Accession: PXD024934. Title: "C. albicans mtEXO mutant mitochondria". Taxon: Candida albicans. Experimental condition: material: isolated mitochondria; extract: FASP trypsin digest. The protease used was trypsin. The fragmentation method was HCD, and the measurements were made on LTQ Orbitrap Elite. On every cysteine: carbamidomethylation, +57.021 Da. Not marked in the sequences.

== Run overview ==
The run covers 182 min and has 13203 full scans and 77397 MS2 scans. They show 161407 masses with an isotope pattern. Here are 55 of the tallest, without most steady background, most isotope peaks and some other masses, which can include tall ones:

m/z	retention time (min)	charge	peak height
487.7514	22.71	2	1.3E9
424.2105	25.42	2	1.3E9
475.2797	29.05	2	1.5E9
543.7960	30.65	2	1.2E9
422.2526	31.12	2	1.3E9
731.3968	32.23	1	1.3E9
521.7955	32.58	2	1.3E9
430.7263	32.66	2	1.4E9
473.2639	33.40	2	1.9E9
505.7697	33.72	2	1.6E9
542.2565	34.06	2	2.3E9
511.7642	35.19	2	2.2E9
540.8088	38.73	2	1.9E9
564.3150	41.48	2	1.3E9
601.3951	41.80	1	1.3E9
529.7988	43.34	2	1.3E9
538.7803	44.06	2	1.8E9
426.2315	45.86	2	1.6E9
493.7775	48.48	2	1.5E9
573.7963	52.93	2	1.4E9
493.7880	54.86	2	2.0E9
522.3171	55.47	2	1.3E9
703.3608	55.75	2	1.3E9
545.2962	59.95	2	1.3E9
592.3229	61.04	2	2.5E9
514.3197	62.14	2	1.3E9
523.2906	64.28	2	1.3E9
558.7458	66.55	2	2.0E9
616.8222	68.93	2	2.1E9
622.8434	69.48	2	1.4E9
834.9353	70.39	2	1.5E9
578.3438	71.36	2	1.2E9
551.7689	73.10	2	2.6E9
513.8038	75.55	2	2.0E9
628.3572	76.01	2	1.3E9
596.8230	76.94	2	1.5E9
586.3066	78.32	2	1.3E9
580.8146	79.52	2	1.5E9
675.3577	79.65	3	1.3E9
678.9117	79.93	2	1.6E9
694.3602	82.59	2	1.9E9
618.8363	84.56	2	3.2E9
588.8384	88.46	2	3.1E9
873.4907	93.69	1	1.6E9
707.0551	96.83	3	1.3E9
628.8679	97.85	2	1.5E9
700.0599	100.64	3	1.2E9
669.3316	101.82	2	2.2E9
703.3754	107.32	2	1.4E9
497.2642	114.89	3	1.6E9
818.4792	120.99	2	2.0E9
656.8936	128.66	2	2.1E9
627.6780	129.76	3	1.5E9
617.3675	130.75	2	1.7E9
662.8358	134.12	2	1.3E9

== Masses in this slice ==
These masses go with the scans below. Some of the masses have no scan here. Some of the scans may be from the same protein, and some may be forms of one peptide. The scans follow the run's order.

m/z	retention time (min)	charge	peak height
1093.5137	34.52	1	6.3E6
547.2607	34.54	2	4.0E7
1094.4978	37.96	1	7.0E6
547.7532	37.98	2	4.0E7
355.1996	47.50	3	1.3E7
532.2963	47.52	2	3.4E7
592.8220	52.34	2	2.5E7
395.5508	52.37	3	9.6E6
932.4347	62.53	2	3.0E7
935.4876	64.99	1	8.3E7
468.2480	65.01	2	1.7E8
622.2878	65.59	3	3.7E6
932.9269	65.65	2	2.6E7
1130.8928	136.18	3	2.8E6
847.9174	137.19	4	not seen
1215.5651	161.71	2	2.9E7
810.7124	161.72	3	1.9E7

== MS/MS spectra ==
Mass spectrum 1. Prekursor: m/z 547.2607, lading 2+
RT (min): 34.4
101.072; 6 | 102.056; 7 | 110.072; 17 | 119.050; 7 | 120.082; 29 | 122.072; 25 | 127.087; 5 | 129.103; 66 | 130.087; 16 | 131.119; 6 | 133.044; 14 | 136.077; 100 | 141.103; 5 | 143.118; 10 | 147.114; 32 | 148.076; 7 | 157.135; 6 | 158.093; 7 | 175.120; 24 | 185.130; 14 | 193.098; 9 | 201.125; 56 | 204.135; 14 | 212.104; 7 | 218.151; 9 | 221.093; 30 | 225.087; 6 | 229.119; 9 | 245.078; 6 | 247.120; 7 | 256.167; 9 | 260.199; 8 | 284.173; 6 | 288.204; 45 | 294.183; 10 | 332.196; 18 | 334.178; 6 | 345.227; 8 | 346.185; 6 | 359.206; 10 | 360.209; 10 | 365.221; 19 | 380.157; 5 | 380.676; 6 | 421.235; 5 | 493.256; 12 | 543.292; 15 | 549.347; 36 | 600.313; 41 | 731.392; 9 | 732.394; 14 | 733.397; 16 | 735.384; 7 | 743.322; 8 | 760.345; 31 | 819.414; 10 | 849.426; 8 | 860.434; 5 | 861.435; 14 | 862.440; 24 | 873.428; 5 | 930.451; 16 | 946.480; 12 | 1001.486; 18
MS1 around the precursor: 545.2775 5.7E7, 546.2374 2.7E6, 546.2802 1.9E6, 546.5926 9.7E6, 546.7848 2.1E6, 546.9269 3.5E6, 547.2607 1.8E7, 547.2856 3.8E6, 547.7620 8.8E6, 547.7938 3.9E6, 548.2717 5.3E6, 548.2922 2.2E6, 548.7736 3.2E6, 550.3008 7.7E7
Annotation: 147.114 y1; 204.135 y2; 332.196 y4; 543.292 y6; 600.313 y7; 760.345 y8; 380.676 y8++; 873.428 y9; 930.451 y10; 221.093 b2; 334.178 b3; 129.103 y1-H2O; 130.087 y1-NH3; 743.322 y8-NH3; 193.098 a2; 133.044 imm(C(cam)); 136.077 imm(Y)
Interpretation: YGLCGPNGAGK
Estimated probability: 99%
From: Elongation factor 3 (CEF3, P25997)

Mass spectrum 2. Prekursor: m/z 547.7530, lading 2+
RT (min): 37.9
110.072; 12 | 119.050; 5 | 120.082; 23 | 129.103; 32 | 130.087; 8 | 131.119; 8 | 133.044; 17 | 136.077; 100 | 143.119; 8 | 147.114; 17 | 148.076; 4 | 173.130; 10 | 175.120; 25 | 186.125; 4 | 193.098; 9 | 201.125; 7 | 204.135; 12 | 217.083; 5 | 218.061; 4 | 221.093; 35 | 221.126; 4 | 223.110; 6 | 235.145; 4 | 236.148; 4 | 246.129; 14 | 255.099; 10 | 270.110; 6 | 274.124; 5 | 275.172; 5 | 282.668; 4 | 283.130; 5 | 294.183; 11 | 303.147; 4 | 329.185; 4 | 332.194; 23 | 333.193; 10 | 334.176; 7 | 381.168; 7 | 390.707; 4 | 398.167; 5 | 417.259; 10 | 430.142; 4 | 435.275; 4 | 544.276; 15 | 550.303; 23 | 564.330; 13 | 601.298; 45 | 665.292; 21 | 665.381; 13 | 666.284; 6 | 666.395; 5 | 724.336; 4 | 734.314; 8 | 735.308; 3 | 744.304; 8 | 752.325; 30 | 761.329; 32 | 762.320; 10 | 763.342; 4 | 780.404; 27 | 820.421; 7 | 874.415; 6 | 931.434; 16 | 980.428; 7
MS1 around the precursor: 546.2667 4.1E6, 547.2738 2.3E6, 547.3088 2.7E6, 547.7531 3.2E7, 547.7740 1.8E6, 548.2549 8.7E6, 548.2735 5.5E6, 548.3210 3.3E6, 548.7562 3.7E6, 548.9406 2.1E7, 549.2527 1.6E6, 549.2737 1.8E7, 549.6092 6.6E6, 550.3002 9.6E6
Against scan 1, this peptide measures about 0.98 Da heavier. Recurring here: that scan's b2, b3, y1, y2 and y4. Shifted by that mass, divided by the ion's charge: that scan's y6 to 544.276, y7 to 601.298, y8 to 761.329, y8++ to 381.168, y9 to 874.415.
Annotation: 147.114 y1; 204.135 y2; 275.172 y3; 332.194 y4; 544.276 y6; 601.298 y7; 761.329 y8; 381.168 y8++; 874.415 y9; 931.434 y10; 221.093 b2; 334.176 b3; 129.103 y1-H2O; 130.087 y1-NH3; 186.125 y2-H2O; 744.304 y8-NH3; 193.098 a2; 218.061 internal-CG; 246.129 internal-LC-CO; 270.110 internal-GPN(+0.98); 274.124 internal-LC; 398.167 internal-PN(+0.98)GAG; 430.142 internal-CGPN(+0.98); 133.044 imm(C(cam)); 136.077 imm(Y)
Interpretation: YGLCGPN(+0.98)GAGK
Estimated probability: 98%
From: Elongation factor 3 (CEF3, P25997)

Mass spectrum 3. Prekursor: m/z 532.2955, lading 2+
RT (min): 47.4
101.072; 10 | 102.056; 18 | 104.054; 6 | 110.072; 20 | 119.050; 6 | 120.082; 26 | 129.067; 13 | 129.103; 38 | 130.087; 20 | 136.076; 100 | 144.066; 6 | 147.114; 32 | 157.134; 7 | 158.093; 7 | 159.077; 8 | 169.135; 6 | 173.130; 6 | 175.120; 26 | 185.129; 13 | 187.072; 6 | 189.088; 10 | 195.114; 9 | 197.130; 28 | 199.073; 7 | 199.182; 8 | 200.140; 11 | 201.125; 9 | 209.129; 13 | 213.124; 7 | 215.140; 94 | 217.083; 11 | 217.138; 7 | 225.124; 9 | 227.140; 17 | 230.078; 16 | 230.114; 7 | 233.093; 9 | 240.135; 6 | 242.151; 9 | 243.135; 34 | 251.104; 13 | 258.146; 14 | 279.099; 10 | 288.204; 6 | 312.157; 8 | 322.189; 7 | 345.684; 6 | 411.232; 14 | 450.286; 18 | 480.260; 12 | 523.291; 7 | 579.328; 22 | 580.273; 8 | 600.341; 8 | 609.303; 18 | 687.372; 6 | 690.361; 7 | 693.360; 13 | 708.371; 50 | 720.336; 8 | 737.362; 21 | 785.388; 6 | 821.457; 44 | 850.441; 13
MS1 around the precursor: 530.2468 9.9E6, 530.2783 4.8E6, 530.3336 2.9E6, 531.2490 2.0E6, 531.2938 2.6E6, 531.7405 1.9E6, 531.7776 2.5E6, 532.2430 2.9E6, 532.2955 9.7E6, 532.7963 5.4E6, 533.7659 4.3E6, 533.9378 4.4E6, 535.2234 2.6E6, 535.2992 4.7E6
Annotation: 147.114 y1; 450.286 y3; 579.328 y4; 708.371 y5; 821.457 y6; 411.232 y6++; 243.135 b2; 129.103 y1-H2O; 130.087 y1-NH3; 690.361 y5-H2O; 345.684 y5-H2O++; 225.124 b2-H2O; 102.056 a1; 215.140 a2; 523.291 precursor-H2O++; 120.082 imm(F)
Interpretation: EIIEEFRK
Estimated probability: 99%
From: Elongation factor 3 (CEF3, P25997)

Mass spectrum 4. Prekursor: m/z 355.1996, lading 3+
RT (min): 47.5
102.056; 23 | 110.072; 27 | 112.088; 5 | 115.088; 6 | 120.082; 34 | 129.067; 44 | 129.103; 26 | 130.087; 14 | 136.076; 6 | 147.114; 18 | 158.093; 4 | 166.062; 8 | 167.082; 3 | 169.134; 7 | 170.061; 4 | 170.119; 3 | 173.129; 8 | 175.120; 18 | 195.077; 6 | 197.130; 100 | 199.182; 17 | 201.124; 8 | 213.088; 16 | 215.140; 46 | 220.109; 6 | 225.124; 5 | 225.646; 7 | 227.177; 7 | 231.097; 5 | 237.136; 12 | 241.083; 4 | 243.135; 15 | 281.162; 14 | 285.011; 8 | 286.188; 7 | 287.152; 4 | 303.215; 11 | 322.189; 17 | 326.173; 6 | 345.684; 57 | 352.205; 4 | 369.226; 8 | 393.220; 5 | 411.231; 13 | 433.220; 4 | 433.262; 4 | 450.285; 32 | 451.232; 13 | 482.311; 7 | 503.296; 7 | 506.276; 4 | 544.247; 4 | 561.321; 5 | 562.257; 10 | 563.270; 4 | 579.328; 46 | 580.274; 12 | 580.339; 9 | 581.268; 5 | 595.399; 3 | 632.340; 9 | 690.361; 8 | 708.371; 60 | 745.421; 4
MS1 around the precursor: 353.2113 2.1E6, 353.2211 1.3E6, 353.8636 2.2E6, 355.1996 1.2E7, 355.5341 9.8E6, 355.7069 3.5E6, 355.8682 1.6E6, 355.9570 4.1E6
Same neutral mass as scan 3, in a different charge state and at about the same time. Shared peaks include that scan's b2, y1, y3, y4, y5 and y6++.
Annotation: 147.114 y1; 303.215 y2; 450.285 y3; 225.646 y3++; 579.328 y4; 708.371 y5; 411.231 y6++; 243.135 b2; 129.103 y1-H2O; 130.087 y1-NH3; 286.188 y2-NH3; 433.262 y3-NH3; 561.321 y4-H2O; 281.162 y4-H2O++; 690.361 y5-H2O; 345.684 y5-H2O++; 225.124 b2-H2O; 102.056 a1; 215.140 a2; 199.182 internal-II-CO; 227.177 internal-II; 433.220 internal-EFR; 112.088 imm(R-NH3); 120.082 imm(F)
Interpretation: EIIEEFRK
Estimated probability: 99%
From: Elongation factor 3 (CEF3, P25997)

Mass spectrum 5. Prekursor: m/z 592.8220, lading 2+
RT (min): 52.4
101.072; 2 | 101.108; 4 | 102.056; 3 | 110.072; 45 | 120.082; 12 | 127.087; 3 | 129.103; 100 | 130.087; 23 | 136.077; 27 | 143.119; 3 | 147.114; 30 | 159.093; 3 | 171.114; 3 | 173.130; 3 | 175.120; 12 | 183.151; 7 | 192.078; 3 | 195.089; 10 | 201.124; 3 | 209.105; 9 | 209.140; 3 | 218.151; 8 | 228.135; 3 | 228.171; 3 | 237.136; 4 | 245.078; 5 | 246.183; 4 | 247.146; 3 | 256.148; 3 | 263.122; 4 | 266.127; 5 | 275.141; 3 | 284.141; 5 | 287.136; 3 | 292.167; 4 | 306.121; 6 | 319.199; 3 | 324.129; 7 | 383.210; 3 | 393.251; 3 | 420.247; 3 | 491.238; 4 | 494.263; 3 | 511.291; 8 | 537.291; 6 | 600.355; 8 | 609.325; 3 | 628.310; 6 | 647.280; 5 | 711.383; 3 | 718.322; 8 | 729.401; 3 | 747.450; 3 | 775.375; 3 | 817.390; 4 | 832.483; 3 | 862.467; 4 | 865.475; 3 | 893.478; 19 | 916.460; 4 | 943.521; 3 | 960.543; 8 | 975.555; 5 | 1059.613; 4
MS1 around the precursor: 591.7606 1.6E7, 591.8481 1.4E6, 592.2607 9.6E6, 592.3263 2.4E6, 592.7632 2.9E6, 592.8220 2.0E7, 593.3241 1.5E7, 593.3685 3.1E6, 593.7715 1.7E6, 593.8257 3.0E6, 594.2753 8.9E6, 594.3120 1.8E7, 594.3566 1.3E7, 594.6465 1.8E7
Annotation: 147.114 y1; 246.183 y2; 393.251 y3; 609.325 y5; 893.478 y8; 511.291 y9++; 292.167 b2; 129.103 y1-H2O; 130.087 y1-NH3; 228.171 y2-H2O; 275.141 b2-NH3; 101.108 imm(K); 102.056 imm(E); 120.082 imm(F); 136.077 imm(Y)
Interpretation: YKGNLSEFVK
Estimated probability: 99%
From: Elongation factor 3 (CEF3, P25997)

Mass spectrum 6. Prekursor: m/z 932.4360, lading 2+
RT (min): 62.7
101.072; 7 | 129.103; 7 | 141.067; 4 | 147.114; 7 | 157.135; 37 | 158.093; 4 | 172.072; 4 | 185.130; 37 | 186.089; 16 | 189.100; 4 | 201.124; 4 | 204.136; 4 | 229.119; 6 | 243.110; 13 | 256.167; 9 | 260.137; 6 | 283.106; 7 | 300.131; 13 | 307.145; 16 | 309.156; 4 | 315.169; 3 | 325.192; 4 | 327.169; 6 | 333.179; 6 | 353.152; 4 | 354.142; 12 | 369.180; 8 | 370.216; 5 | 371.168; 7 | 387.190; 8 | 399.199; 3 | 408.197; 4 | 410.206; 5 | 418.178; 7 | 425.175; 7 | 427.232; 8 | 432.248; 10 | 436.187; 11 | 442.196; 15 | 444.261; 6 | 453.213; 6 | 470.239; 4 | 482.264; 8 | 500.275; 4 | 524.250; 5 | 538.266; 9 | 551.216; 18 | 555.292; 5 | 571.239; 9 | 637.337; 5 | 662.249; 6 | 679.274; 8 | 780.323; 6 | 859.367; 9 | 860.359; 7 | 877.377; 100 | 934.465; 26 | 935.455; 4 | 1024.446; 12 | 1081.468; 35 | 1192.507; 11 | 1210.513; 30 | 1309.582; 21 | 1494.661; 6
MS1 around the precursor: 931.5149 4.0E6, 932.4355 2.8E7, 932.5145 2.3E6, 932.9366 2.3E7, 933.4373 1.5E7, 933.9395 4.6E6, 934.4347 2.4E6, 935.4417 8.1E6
Annotation: 147.114 y1; 307.145 y2; 436.187 y3; 551.216 y4; 679.274 y5; 780.323 y6; 877.377 y7; 1024.446 y8; 1081.468 y9; 1210.513 y10; 1309.582 y11; 1494.661 y13; 185.130 b2; 256.167 b3; 427.232 b5; 555.292 b6; 129.103 y1-H2O; 418.178 y3-H2O; 662.249 y5-NH3; 859.367 y7-H2O; 1192.507 y10-H2O; 410.206 b5-NH3; 538.266 b6-NH3; 637.337 b7-NH3; 157.135 a2; 158.093 internal-AN-CO; 172.072 internal-NG; 186.089 internal-AN; 201.124 internal-VE-CO; 229.119 internal-VE; 243.110 internal-ANG; 300.131 internal-NGQ; 309.156 internal-PTQ-H2O; 327.169 internal-PTQ; 371.168 internal-ANGQ; 399.199 internal-NGQV; 442.196 internal-PTQD; 571.239 internal-PTQDE; 101.072 imm(Q)
Interpretation: AIANGQVEGFPTQDECK
Estimated probability: 99%
From: Elongation factor 3 (CEF3, P25997)

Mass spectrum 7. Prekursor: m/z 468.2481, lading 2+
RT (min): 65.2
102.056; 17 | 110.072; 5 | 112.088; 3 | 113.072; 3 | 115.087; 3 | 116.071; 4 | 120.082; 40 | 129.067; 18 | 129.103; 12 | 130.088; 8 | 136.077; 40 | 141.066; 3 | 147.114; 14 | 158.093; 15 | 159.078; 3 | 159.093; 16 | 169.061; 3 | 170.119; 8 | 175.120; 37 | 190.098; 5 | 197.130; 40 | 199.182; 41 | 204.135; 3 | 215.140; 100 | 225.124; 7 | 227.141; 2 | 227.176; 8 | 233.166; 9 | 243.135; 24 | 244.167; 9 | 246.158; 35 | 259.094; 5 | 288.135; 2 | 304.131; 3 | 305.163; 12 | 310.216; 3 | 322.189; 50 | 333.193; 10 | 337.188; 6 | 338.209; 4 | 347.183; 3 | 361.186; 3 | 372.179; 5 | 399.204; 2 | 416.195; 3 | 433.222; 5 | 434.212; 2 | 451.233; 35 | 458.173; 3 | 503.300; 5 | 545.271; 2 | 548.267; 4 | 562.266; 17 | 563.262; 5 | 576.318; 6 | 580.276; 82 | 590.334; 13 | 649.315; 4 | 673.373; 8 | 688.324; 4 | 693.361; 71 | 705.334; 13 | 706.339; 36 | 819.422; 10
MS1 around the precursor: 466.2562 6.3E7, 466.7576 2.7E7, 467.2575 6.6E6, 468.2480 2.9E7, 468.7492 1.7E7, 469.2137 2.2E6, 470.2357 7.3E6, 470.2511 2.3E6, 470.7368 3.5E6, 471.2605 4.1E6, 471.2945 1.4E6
Against scan 3, the neutral mass is about 128.09 Da lighter. Shared peaks include that scan's b2. Shifted by that mass, divided by the ion's charge: that scan's y3 to 322.189 (y2 here), y4 to 451.233 (y3 here), y5 to 580.276 (y4 here), y6 to 693.361 (y5 here), y6++ to 347.183 (y5++ here).
Annotation: 175.120 y1; 322.189 y2; 451.233 y3; 580.276 y4; 693.361 y5; 347.183 y5++; 243.135 b2; 158.093 y1-NH3; 305.163 y2-NH3; 433.222 y3-H2O; 562.266 y4-H2O; 225.124 b2-H2O; 338.209 b3-H2O; 102.056 a1; 215.140 a2; 199.182 internal-II-CO; 227.176 internal-II; 259.094 internal-EE; 372.179 internal-IEE; 112.088 imm(R-NH3); 120.082 imm(F)
Interpretation: EIIEEFR
Estimated probability: 99%
From: Elongation factor 3 (CEF3, P25997)

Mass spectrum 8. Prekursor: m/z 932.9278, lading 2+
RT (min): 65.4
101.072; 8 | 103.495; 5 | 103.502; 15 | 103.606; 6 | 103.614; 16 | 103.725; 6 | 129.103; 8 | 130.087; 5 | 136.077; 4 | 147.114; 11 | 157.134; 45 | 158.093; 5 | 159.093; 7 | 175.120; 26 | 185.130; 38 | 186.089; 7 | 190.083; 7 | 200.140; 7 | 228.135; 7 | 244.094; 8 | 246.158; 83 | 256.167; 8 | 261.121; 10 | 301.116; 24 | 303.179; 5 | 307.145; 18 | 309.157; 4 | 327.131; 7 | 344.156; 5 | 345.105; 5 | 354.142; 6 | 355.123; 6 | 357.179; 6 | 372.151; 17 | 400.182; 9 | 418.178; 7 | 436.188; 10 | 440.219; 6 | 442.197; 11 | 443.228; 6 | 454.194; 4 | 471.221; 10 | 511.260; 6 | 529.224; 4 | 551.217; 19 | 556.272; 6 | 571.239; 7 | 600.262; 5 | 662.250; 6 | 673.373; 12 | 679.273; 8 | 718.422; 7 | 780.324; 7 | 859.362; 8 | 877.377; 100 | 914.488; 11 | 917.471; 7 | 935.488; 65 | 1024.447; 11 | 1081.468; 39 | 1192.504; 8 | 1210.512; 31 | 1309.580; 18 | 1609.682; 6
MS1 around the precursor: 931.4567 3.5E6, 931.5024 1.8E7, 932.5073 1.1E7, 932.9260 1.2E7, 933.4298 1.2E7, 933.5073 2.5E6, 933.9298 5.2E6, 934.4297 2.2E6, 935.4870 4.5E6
Compared with scan 6, this peptide measures about 0.98 Da heavier. The peaks in common include that scan's y4, y5, y6, y7, y8, y9, y10 and y11. Moved by the same mass: scan 6's b6 to 556.272.
Annotation: 147.114 y1; 307.145 y2; 436.188 y3; 551.217 y4; 679.273 y5; 780.324 y6; 877.377 y7; 1024.447 y8; 1081.468 y9; 1210.512 y10; 1309.580 y11; 1609.682 y14; 185.130 b2; 256.167 b3; 556.272 b6; 129.103 y1-H2O; 130.087 y1-NH3; 418.178 y3-H2O; 662.250 y5-NH3; 859.362 y7-H2O; 1192.504 y10-H2O; 157.134 a2; 158.093 internal-GQ-CO; 186.089 internal-GQ; 200.140 internal-QV-CO; 228.135 internal-QV; 244.094 internal-QD; 301.116 internal-N(+0.98)GQ; 357.179 internal-QVE; 372.151 internal-AN(+0.98)GQ; 400.182 internal-N(+0.98)GQV; 442.197 internal-PTQD; 571.239 internal-PTQDE; 101.072 imm(Q)
Interpretation: AIAN(+0.98)GQVEGFPTQDECK
Estimated probability: 95%
From: Elongation factor 3 (CEF3, P25997)

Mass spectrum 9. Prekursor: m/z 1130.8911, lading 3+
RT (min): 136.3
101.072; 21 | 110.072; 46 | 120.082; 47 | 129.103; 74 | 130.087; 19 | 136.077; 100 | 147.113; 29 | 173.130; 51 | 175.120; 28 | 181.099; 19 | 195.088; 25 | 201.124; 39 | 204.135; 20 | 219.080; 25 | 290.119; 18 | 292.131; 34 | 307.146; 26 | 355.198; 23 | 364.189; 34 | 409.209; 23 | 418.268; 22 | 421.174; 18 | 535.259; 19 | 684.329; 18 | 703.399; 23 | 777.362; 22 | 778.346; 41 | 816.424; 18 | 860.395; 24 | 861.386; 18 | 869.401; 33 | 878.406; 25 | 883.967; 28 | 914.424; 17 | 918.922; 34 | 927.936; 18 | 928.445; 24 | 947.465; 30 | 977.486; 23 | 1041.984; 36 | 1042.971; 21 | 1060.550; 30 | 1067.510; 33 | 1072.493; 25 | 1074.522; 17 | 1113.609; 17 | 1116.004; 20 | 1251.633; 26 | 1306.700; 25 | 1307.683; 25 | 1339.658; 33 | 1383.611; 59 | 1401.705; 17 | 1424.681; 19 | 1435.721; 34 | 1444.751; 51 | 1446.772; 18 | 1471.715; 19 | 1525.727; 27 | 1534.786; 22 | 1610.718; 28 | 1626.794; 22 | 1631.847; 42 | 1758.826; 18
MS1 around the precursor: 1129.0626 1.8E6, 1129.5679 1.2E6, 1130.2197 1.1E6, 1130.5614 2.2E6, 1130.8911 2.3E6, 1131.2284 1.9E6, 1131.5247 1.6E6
Annotation: 147.113 y1; 418.268 y4; 703.399 y7; 947.465 y9; 1060.550 y10; 1306.700 y12; 1435.721 y13; 1534.786 y14; 201.124 b2; 364.189 b3; 1072.493 b9; 777.362 b14++; 878.406 b16++; 927.936 b17++; 1041.984 b19++; 129.103 y1-H2O; 130.087 y1-NH3; 869.401 b16-H2O++; 918.922 b17-H2O++; 173.130 a2; 110.072 imm(H); 120.082 imm(F); 136.077 imm(Y); 928.445 b17++ 13C
Interpretation: TVYVEHDIDGTHADTTVVEFVIEDGEVGLTK as its M+2 isotope
Estimated probability: 90%
From: Elongation factor 3 (CEF3, P25997)

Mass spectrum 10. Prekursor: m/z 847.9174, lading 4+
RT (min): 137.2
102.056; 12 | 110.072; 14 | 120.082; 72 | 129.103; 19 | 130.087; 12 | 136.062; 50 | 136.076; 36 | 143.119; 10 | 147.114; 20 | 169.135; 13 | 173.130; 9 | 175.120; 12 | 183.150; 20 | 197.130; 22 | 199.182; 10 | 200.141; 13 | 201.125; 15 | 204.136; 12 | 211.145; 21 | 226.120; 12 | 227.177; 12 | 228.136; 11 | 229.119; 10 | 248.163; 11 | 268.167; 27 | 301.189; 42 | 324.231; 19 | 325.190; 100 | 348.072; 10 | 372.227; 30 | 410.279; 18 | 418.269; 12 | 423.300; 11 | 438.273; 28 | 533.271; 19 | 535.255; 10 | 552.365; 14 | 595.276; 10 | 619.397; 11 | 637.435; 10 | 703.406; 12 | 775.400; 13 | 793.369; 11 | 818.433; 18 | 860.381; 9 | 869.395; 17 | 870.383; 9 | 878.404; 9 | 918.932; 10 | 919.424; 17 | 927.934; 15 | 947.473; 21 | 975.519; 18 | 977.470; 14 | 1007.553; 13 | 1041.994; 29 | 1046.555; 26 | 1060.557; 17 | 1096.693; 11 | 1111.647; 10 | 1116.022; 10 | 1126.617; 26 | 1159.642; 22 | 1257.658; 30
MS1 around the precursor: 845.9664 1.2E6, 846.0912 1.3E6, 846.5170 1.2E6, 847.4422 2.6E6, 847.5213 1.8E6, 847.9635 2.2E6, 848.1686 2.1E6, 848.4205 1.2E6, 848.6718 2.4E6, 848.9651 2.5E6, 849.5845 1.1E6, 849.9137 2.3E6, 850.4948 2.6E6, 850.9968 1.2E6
Annotation: 147.114 y1; 248.163 y2; 418.269 y4; 703.406 y7; 818.433 y8; 947.473 y9; 1060.557 y10; 1159.642 y11; 201.125 b2; 878.404 b16++; 927.934 b17++; 977.470 b18++; 1041.994 b19++; 129.103 y1-H2O; 130.087 y1-NH3; 869.395 b16-H2O++; 918.932 b17-H2O++; 173.130 a2; 102.056 imm(E); 110.072 imm(H); 120.082 imm(F); 136.076 imm(Y)
Interpretation: TVYVEHDIDGTHADTTVVEFVIEDGEVGLTK
Estimated probability: 90%
From: Elongation factor 3 (CEF3, P25997)

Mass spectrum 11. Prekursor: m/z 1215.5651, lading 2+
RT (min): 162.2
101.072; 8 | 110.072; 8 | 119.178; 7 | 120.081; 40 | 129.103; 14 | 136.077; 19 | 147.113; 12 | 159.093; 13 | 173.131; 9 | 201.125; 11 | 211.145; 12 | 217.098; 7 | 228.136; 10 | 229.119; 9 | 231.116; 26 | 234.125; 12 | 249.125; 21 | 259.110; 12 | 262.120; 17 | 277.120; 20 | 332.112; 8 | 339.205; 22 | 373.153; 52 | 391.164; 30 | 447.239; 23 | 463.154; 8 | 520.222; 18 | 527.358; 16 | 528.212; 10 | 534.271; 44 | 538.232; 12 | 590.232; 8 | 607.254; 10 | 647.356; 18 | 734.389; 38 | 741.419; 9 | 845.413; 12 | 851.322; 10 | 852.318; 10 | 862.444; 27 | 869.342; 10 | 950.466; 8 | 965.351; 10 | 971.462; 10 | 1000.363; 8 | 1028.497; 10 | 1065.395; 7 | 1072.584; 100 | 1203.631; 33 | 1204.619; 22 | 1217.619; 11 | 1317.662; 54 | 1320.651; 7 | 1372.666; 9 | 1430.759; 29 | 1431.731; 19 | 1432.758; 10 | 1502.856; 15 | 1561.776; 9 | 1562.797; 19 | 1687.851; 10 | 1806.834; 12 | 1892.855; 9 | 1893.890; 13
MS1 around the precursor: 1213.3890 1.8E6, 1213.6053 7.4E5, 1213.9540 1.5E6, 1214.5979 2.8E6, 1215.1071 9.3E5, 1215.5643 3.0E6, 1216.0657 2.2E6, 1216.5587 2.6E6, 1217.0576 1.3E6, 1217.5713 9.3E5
Annotation: 147.113 y1; 447.239 y4; 534.271 y5; 647.356 y6; 734.389 y7; 862.444 y8; 1072.584 y10; 1203.631 y11; 1317.662 y12; 1430.759 y13; 1561.776 y14; 277.120 b2; 391.164 b3; 538.232 b4; 869.342 b7; 1000.363 b8; 129.103 y1-H2O; 845.413 y8-NH3; 259.110 b2-H2O; 373.153 b3-H2O; 520.222 b4-H2O; 607.254 b5-H2O; 851.322 b7-H2O; 852.318 b7-NH3; 249.125 a2; 173.131 internal-SL-CO; 201.125 internal-SL; 211.145 internal-PI; 228.136 internal-IN; 234.125 internal-FN-CO; 262.120 internal-FN; 332.112 internal-SDE; 339.205 internal-PIQ; 463.154 internal-SDEM; 101.072 imm(Q); 120.081 imm(F); 159.093 imm(W)
Interpretation: EFNFSDEMINMPIQSLSGGWK
Estimated probability: 99%
From: Elongation factor 3 (CEF3, P25997)

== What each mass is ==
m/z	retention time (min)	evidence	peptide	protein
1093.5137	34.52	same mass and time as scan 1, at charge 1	YGLCGPNGAGK	CEF3
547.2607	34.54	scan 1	YGLCGPNGAGK	CEF3
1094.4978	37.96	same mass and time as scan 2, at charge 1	YGLCGPN(+0.98)GAGK	CEF3
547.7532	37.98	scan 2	YGLCGPN(+0.98)GAGK	CEF3
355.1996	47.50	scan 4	EIIEEFRK	CEF3
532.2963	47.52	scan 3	EIIEEFRK	CEF3
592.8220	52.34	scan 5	YKGNLSEFVK	CEF3
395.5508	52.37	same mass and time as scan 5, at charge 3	YKGNLSEFVK	CEF3
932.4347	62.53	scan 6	AIANGQVEGFPTQDECK	CEF3
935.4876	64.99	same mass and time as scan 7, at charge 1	EIIEEFR	CEF3
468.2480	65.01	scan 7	EIIEEFR	CEF3
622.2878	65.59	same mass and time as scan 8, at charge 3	AIAN(+0.98)GQVEGFPTQDECK	CEF3
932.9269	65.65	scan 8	AIAN(+0.98)GQVEGFPTQDECK	CEF3
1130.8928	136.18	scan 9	TVYVEHDIDGTHADTTVVEFVIEDGEVGLTK as its M+2 isotope	CEF3
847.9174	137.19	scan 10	TVYVEHDIDGTHADTTVVEFVIEDGEVGLTK	CEF3
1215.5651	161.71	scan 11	EFNFSDEMINMPIQSLSGGWK	CEF3
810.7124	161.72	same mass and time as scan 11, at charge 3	EFNFSDEMINMPIQSLSGGWK	CEF3

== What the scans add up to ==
- Scans 1, 2, 3, 4, 5, 6, 7, 8, 9, 10 and 11: 7 peptides of Elongation factor 3 (CEF3, P25997). These scans cover residues 405-412, 462-472, 478-525, 534-554 and 626-635 of its 1050 residues.